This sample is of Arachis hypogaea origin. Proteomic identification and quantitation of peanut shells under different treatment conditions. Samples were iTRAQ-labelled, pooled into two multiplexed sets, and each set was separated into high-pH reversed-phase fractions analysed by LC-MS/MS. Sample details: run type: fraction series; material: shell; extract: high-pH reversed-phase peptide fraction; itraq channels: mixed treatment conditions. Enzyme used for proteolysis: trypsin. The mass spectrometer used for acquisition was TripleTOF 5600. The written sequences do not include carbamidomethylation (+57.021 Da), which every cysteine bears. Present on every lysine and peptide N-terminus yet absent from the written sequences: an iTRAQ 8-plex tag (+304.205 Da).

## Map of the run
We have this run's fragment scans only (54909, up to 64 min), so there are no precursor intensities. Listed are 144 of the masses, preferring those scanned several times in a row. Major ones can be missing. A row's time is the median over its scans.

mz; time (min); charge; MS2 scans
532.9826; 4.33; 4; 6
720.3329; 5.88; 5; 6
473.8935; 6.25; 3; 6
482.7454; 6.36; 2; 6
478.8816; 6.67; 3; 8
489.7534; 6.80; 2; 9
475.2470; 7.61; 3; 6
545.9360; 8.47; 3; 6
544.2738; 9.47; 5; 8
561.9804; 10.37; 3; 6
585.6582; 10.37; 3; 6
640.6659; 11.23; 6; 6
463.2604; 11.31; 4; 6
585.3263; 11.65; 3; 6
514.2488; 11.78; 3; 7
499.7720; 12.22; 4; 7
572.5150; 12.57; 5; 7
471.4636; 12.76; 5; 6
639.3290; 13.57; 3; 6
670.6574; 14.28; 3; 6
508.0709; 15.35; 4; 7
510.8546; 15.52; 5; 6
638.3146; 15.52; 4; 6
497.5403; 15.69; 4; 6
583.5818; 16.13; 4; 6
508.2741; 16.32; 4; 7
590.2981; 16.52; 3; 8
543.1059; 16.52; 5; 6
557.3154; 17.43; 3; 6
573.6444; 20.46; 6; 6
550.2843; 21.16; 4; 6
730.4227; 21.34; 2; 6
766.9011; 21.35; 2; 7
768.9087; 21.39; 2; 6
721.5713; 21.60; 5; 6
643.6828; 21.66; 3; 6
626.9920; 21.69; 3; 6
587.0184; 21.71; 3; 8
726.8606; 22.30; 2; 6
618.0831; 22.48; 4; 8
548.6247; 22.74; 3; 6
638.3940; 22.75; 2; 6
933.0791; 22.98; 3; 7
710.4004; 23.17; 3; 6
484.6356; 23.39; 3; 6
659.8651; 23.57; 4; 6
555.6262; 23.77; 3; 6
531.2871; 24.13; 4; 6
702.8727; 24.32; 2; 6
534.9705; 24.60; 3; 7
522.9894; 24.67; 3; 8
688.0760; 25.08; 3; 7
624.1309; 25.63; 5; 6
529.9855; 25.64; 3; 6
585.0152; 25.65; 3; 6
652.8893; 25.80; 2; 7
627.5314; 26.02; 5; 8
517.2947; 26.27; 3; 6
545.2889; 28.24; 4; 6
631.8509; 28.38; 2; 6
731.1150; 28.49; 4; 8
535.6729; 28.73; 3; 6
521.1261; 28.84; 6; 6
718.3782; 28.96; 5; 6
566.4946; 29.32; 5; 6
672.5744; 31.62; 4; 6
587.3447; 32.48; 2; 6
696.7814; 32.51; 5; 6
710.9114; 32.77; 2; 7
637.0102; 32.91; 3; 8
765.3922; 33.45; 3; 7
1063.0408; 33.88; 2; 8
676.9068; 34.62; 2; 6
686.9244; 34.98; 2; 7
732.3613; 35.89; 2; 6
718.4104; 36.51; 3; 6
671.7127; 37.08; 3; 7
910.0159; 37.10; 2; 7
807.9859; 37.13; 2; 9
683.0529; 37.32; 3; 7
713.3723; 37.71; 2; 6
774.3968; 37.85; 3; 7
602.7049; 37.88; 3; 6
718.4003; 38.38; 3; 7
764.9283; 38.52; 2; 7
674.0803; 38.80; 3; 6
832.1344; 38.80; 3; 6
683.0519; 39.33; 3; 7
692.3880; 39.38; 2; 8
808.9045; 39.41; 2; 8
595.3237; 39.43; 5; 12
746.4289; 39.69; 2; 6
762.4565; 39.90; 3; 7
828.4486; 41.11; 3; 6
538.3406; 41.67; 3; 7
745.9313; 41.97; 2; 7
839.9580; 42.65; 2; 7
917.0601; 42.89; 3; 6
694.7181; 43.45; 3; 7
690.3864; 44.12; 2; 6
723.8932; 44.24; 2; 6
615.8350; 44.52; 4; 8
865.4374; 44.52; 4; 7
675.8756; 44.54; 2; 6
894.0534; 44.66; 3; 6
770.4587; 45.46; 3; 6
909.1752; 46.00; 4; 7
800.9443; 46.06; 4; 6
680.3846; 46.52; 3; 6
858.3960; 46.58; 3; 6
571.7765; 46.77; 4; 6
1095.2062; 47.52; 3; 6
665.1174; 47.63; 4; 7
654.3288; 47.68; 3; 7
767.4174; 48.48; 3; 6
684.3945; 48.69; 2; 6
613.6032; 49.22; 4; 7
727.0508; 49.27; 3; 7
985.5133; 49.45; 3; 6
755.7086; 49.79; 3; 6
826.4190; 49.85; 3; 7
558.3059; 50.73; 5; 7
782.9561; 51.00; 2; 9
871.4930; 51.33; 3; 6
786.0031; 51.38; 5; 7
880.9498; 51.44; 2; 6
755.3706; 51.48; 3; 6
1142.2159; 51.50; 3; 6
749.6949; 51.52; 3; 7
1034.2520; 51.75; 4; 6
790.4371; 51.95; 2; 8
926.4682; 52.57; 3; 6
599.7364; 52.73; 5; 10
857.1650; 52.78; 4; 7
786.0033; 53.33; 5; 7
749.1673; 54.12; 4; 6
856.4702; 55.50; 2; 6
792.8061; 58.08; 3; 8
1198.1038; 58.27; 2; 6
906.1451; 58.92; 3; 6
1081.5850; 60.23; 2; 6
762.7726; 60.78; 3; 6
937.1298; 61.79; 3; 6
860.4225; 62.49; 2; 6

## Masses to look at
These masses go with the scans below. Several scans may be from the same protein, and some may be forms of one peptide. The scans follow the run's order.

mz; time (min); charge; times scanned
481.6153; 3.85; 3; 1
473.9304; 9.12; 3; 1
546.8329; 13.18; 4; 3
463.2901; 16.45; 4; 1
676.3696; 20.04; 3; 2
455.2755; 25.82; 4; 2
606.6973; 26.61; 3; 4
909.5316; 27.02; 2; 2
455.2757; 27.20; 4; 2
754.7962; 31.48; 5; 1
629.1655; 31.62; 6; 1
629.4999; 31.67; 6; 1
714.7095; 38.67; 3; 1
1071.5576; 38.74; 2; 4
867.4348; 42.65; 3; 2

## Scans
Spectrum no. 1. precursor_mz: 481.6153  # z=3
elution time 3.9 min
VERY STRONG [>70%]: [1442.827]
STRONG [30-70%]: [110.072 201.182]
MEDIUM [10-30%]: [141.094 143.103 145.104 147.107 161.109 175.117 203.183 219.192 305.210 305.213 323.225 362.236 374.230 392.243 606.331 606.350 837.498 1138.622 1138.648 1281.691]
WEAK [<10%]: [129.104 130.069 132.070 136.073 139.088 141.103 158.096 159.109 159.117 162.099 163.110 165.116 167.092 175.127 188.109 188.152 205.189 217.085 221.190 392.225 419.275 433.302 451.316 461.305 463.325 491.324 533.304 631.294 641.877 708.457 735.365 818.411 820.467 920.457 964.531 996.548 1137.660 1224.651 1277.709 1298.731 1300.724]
Explained peaks:
1442.83,parent
837.50,y4
175.12,y1
606.33,b3
305.21,whole tag
392.24,b1
818.41,b5-18
708.46,y3
820.47,y4-17
Sequences that fit:
1. SVDETKR, probability 0.90

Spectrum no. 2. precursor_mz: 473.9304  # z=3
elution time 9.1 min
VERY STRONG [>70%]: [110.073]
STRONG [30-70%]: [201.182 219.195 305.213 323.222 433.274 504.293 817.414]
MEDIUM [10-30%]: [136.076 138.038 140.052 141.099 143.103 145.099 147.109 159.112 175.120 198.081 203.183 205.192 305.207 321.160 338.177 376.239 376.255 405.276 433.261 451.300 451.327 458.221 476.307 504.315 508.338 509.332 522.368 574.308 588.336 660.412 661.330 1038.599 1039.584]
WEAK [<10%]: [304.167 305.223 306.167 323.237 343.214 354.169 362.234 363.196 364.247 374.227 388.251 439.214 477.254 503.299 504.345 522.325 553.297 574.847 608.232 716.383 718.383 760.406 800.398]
Explained peaks:
110.07,immonium H
433.27,b2
305.21,whole tag
661.33,y5
175.12,y1
136.08,immonium Y
476.31,a3
376.26,b1
504.32,b3
458.22,y3-17
338.18,y2
405.28,a2
321.16,y2-17
574.31,y4
800.40,y7-17
760.41,y6
Sequences that fit:
1. AGAVGVSVHYR, probability 0.99

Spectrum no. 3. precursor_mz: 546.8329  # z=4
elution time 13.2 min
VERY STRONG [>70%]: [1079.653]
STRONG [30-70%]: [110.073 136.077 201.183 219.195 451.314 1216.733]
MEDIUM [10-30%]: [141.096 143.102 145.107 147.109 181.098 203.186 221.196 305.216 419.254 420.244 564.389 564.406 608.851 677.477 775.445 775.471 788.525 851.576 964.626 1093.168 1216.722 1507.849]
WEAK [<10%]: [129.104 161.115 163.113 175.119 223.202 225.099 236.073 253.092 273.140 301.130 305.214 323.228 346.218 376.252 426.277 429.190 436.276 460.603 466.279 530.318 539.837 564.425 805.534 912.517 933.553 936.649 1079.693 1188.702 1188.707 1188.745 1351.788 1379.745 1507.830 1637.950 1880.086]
Explained peaks:
1079.65,b4
136.08,immonium Y
110.07,immonium H
451.31,y1
1507.85,b7
677.48,y3
1216.72,b5
564.41,y2
608.85,b5^2
419.25,b1
788.53,y4-17
964.63,b3
805.53,y4
426.28,b2^2
253.09,internal DH
936.65,a3
460.60,b6^3
Sequences that fit:
1. NKLDHYQILK, probability 0.99

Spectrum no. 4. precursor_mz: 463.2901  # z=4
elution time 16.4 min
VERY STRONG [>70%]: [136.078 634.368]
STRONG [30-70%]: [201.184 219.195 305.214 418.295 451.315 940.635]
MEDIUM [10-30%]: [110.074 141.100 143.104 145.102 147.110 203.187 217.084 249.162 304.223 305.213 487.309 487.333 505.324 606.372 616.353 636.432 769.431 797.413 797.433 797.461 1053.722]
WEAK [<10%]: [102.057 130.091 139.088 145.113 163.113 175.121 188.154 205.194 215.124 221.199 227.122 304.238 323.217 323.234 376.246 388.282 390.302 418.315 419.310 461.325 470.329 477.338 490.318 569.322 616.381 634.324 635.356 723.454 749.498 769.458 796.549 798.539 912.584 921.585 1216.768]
Explained peaks:
136.08,immonium Y
634.37,b3
940.64,y3
451.32,y1
418.30,b1
305.21,whole tag
487.31,b2-18
606.37,a3
1053.72,y4
616.35,b3-18
505.32,b2
797.43,b4
769.43,a4
1216.77,y5
390.30,a1
Sequences that fit:
1. LSEYIGKK, probability 0.99

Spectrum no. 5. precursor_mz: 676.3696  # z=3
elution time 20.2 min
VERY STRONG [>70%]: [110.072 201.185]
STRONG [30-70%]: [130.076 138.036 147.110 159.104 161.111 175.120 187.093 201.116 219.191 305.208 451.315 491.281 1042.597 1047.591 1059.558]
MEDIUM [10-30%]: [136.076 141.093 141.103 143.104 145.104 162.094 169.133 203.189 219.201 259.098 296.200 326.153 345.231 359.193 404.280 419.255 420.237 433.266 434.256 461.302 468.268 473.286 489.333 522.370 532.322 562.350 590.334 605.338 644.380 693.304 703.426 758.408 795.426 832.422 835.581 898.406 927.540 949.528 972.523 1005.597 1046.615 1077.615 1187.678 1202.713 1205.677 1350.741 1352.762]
Explained peaks:
110.07,immonium H
175.12,y1
491.28,b2
1059.56,y10
703.43,b4
434.26,b1
590.33,b3
562.35,a3
345.23,y3
644.38,y6
758.41,y7
Sequences that fit:
1. EGVIQHSTINN(deam)LAIGR, probability 0.75
2. EGVIQHSTIN(deam)NLAIGR, probability 0.10
Positional isomers that this scan does not fully resolve.

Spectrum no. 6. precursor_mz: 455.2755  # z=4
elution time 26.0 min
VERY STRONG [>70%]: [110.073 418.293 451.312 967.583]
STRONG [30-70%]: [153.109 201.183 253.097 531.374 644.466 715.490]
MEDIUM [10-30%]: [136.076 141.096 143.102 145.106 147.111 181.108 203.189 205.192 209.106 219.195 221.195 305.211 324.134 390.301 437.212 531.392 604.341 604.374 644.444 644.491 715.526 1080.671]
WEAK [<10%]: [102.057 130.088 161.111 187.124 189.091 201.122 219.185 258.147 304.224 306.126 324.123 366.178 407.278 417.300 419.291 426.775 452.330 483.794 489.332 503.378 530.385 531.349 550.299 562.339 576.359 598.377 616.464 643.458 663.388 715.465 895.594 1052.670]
Explained peaks:
418.29,b1
967.58,b6
110.07,immonium H
451.31,y1
531.37,b2
715.49,b4
644.47,b3
305.21,whole tag
437.21,internal LAHD
1080.67,b7
390.30,a1
503.38,a2
562.34,y2-18
576.36,b8^2
426.78,b5^2
1052.67,a7
616.46,a3
Sequences that fit:
1. LLLAHDIASEK, probability 0.99

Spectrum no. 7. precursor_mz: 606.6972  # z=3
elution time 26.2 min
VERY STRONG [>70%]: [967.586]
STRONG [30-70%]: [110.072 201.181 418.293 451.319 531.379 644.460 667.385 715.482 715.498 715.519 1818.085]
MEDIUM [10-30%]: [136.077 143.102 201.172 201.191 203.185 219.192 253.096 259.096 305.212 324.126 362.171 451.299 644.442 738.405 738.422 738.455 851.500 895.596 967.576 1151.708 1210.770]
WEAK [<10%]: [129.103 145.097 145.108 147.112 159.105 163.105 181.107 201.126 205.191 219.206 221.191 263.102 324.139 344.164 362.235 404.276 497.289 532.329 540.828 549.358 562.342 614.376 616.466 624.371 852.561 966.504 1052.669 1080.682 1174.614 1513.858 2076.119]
Same neutral mass as scan 6, at another charge and at about the same time. Shared peaks include that scan's b1, b2, b3, b4, b6, b7 and y1.
Explained peaks:
967.59,b6
451.32,y1
1818.09,parent
110.07,immonium H
531.38,b2
418.29,b1
667.39,y3
715.50,b4
644.46,b3
738.42,y4
305.21,whole tag
851.50,y5
1151.71,b8
324.13,internal AHD
1052.67,a7
1080.68,b7
852.56,b5
1174.61,y8
540.83,b7^2
616.47,a3
562.34,y2-18
Sequences that fit:
1. LLLAHDIASEK, probability 0.99

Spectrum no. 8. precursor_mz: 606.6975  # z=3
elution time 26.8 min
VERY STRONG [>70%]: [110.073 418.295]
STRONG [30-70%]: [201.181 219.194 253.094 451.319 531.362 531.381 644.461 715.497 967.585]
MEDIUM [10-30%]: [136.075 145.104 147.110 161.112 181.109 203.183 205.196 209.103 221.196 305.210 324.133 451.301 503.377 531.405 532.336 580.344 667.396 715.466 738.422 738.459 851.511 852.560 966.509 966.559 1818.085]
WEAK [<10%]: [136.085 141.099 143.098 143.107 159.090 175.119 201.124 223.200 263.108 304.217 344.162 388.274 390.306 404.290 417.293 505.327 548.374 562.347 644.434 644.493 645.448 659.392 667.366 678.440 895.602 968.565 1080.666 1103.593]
The same precursor as scan 7. The peaks in common include that scan's b4, b5, b6, b7, y1, y3, y4 and y5.
Explained peaks:
418.30,b1
110.07,immonium H
531.38,b2
967.59,b6
644.46,b3
715.50,b4
451.32,y1
253.09,internal HD
305.21,whole tag
667.40,y3
1818.09,parent
738.42,y4
181.11,internal AH-28
851.51,y5
209.10,internal AH
503.38,a2
852.56,b5
390.31,a1
562.35,y2-18
1080.67,b7
1103.59,y7
Sequences that fit:
1. LLLAHDIASEK, probability 0.99

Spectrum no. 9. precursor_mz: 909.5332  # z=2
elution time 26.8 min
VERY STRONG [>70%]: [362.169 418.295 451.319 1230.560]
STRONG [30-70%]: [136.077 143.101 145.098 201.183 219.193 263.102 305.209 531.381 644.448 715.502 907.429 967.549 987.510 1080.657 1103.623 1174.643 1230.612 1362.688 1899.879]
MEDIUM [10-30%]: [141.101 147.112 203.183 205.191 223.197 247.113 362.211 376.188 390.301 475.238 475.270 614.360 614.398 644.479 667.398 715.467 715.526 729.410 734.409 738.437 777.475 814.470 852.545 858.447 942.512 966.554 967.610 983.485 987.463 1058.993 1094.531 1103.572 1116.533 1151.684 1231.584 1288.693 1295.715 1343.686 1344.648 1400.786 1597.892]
Same neutral mass as scan 7, in a different charge state. Shared peaks include that scan's b1, b2, b4, b5, y1, y3 and y4.
Explained peaks:
418.30,b1
451.32,y1
531.38,b2
1080.66,b7
715.50,b4
1174.64,y8
738.44,y4
667.40,y3
852.55,b5
475.27,y6-17^2
966.55,y6
1400.79,y10
390.30,a1
Sequences that fit:
1. LLLAHDIASEK, probability 0.99

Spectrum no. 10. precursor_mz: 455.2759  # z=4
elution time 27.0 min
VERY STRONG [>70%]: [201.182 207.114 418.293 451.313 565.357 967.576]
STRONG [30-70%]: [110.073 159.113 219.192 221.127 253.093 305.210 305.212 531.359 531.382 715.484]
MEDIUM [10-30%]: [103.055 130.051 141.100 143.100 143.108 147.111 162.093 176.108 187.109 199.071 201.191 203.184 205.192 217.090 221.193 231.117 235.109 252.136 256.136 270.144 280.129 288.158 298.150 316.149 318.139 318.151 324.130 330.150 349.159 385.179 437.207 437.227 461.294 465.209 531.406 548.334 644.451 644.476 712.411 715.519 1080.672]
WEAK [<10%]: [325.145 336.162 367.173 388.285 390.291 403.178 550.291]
Same precursor as scan 6. The peaks in common include scan 6's b1, b2, b3, b6, b7 and y1.
Explained peaks:
451.31,y1
967.58,b6
418.29,b1
110.07,immonium H
531.38,b2
305.21,whole tag
644.48,b3
324.13,internal AHD
1080.67,b7
Sequences that fit:
1. LLLAHDIASEK, probability 0.99

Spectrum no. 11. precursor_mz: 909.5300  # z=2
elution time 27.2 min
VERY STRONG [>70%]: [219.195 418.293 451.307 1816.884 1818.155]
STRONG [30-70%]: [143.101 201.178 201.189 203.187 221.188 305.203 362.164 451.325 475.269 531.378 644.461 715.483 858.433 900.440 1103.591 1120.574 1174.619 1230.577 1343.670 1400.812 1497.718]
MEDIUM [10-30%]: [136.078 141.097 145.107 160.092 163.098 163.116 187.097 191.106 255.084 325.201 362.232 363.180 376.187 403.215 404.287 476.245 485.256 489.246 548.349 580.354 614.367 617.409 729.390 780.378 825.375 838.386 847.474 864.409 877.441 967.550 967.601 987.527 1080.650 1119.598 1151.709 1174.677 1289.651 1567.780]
Same precursor as scan 9 and at about the same time. The peaks in common include that scan's b1, b2, b7, y1, y8 and y10.
Explained peaks:
418.29,b1
531.38,b2
451.33,y1
715.48,b4
1103.59,y7
1174.62,y8
644.46,b3
475.27,y6-17^2
1400.81,y10
967.60,b6
1080.65,b7
1151.71,b8
580.35,y2
Sequences that fit:
1. LLLAHDIASEK, probability 0.90

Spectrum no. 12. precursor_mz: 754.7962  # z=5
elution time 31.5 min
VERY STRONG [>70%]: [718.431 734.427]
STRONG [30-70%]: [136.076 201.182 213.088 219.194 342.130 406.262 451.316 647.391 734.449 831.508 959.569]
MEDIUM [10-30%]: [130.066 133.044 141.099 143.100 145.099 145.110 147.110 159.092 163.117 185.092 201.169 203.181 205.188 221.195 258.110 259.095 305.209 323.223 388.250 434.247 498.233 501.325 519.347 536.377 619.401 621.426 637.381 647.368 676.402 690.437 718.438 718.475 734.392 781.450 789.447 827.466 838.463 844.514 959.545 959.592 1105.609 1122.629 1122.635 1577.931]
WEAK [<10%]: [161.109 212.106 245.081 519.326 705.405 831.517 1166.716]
Explained peaks:
734.43,y4
647.39,b3
451.32,y1
136.08,immonium Y
342.13,internal PDE
406.26,b1
1577.93,y9
159.09,immonium W
305.21,whole tag
959.59,b6
519.35,b2
1122.64,b7
718.44,b4
133.04,immonium C(cam)
637.38,y3
676.40,internal GWK
619.40,a3
501.33,b2-18
1105.61,b7-17
1166.72,y5
831.52,b5
Sequences that fit:
1. TLQALQYVQENPDEVCPAGWKPGEK, probability 0.99

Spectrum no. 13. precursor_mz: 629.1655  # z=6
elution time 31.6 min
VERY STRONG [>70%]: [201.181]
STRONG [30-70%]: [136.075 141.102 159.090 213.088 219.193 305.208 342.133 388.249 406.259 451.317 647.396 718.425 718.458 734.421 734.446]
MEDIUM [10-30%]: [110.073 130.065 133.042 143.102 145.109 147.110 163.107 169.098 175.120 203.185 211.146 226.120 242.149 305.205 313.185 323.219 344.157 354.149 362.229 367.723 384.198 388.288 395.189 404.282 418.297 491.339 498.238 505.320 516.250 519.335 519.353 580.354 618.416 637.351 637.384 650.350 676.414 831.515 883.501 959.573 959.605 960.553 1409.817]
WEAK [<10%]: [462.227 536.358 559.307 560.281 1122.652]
Same neutral mass as scan 12, at another charge and at about the same time. Shared peaks include that scan's b1, b2, b3, b5, b6, b7, y1 and y3.
Explained peaks:
451.32,y1
136.08,immonium Y
647.40,b3
406.26,b1
734.45,y4
159.09,immonium W
519.35,b2
133.04,immonium C(cam)
831.52,b5
637.38,y3
959.57,b6
226.12,internal PAG
1409.82,y7
313.19,internal LQA
367.72,y4^2
580.35,y2
1122.65,b7
Sequences that fit:
1. TLQALQYVQENPDEVCPAGWKPGEK, probability 0.90

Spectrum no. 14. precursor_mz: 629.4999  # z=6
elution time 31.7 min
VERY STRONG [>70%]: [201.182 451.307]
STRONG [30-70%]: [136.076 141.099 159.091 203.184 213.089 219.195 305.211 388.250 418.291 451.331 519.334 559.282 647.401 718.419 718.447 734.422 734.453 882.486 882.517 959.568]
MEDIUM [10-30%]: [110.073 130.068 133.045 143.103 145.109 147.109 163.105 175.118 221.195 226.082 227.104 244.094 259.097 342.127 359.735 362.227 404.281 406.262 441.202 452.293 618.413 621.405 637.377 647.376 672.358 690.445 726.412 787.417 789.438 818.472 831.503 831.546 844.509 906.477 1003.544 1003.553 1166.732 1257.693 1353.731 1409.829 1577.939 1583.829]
Explained peaks:
136.08,immonium Y
305.21,whole tag
647.40,b3
734.42,y4
159.09,immonium W
959.57,b6
718.45,b4
519.33,b2
637.38,y3
406.26,b1
690.45,a4
1577.94,y9
1409.83,y7
342.13,internal PDE
1166.73,y5
Sequences that fit:
1. TLQALQYVQENPDEVCPAGWKPGEK picked at isotope +2, probability 0.75
2. TLQALQYVQEN(deam)PDEVCPAGWKPGEK picked at isotope +1, probability 0.10
The 1 Da shift has two readings: isotope or deamidation.

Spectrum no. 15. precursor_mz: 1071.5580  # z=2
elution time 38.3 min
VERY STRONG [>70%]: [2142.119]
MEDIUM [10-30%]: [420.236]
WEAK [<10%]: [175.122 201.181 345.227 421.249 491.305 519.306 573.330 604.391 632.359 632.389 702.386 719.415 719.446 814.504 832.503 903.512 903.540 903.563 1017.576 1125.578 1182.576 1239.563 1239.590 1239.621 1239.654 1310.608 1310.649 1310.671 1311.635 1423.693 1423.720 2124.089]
Explained peaks:
2142.12,parent
420.24,b1
519.31,b2
632.39,b3
1239.59,y11
719.42,b4
832.50,b5
1310.65,y12
1017.58,b8
345.23,y3
903.54,b6
573.33,y5
1423.72,y13
814.50,b5-18
1182.58,y10
604.39,a3
702.39,y6
491.31,a2
1125.58,y9
175.12,y1
Sequences that fit:
1. DVISLAGGPYYEVELGR, probability 0.99

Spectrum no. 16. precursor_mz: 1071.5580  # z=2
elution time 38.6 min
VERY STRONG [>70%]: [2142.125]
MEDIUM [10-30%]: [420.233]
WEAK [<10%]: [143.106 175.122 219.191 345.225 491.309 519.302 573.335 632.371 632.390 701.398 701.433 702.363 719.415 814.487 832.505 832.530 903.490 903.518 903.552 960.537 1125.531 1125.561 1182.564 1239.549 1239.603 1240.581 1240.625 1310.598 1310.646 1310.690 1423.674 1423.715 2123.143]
The same precursor as scan 15 and at about the same time. Shared peaks include scan 15's y1, y3, y5, y9, y10, y11, y12 and y13.
Explained peaks:
2142.13,parent
420.23,b1
519.30,b2
632.39,b3
1310.65,y12
1239.60,y11
719.42,b4
573.34,y5
903.55,b6
832.51,b5
345.23,y3
1423.72,y13
814.49,b5-18
491.31,a2
1182.56,y10
1125.56,y9
175.12,y1
Sequences that fit:
1. DVISLAGGPYYEVELGR, probability 0.99

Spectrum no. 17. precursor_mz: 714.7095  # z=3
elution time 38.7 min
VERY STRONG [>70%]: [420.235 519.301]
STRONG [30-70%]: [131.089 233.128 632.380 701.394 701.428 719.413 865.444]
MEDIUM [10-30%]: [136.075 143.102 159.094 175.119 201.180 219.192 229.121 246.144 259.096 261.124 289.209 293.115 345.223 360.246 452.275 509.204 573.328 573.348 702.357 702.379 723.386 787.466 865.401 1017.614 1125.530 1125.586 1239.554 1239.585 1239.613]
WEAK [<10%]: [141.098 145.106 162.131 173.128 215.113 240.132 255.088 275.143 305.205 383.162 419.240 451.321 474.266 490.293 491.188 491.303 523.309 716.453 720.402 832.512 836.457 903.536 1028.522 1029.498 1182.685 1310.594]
Same neutral mass as scan 15, at another charge and at about the same time. Shared peaks include scan 15's b4, b5, b6, y1, y3, y5, y6 and y11.
Explained peaks:
420.24,b1
519.30,b2
632.38,b3
865.44,y7
233.13,internal PY-28
719.41,b4
702.38,y6
136.08,immonium Y
345.22,y3
573.33,y5
175.12,y1
261.12,internal PY
1239.61,y11
293.12,internal YE
229.12,y4-17^2
474.27,y4
832.51,b5
491.30,a2
215.11,y2-17
903.54,b6
1028.52,y8
Sequences that fit:
1. DVISLAGGPYYEVELGR, probability 0.99

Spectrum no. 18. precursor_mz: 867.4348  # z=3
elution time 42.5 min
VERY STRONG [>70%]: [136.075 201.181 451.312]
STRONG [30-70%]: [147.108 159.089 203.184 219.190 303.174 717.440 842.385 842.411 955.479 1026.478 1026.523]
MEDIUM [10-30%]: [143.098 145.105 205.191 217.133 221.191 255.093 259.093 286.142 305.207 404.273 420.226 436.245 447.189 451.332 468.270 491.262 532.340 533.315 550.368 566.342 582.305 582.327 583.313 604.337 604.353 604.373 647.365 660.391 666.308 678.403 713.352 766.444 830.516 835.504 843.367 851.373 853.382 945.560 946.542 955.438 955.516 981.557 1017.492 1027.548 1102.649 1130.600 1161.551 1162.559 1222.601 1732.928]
Explained peaks:
451.31,y1
136.08,immonium Y
955.48,b5
842.41,b4
1026.52,b6
468.27,b1
582.33,b2
981.56,y6
713.35,b3
766.44,y4
566.34,y2
Sequences that fit:
1. YNMELAPFSDFNTSLDK, probability 0.99

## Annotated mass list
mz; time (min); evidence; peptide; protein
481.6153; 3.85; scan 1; SVDETKR; thioredoxin-dependent peroxiredoxin (A0A445CRH1)
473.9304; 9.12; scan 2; AGAVGVSVHYR; Alpha/beta hydrolase fold-3 domain-containing protein (A0A444Y437)
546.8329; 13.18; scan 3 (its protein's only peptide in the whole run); NKLDHYQILK; 50S ribosomal protein L23, chloroplastic (A0A445DAC4) (rests on one peptide)
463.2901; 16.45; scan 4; LSEYIGKK; thioredoxin-dependent peroxiredoxin (A0A445CRH1)
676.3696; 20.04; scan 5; EGVIQHSTINN(deam)LAIGR (site uncertain); thioredoxin-dependent peroxiredoxin (A0A445CRH1)
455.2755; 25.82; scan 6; LLLAHDIASEK; Pyruvate dehydrogenase E1 component subunit alpha (A0A444Z6A6)
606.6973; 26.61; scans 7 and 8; LLLAHDIASEK; Pyruvate dehydrogenase E1 component subunit alpha (A0A444Z6A6)
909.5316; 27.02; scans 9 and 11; LLLAHDIASEK; Pyruvate dehydrogenase E1 component subunit alpha (A0A444Z6A6)
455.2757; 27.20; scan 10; LLLAHDIASEK; Pyruvate dehydrogenase E1 component subunit alpha (A0A444Z6A6)
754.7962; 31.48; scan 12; TLQALQYVQENPDEVCPAGWKPGEK; thioredoxin-dependent peroxiredoxin (A0A445CRH1)
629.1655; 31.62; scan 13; TLQALQYVQENPDEVCPAGWKPGEK; thioredoxin-dependent peroxiredoxin (A0A445CRH1)
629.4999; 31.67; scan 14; TLQALQYVQENPDEVCPAGWKPGEK picked at isotope +2 (uncertain); thioredoxin-dependent peroxiredoxin (A0A445CRH1)
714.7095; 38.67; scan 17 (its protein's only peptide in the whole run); DVISLAGGPYYEVELGR; Peroxidase (A0A444ZAI4) (rests on one peptide)
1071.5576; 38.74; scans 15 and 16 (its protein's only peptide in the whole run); DVISLAGGPYYEVELGR; Peroxidase (A0A444ZAI4) (rests on one peptide)
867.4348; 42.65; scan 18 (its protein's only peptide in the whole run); YNMELAPFSDFNTSLDK; Enoyl-[acyl-carrier-protein] reductase, mitochondrial (A0A445BVQ2) (rests on one peptide)

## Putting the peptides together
- Scans 1, 4, 5, 12, 13 and 14: 4 peptides of thioredoxin-dependent peroxiredoxin (Ahy_A06g028677, A0A445CRH1). These scans cover residues 98-105 and 204-251 of its 267 residues.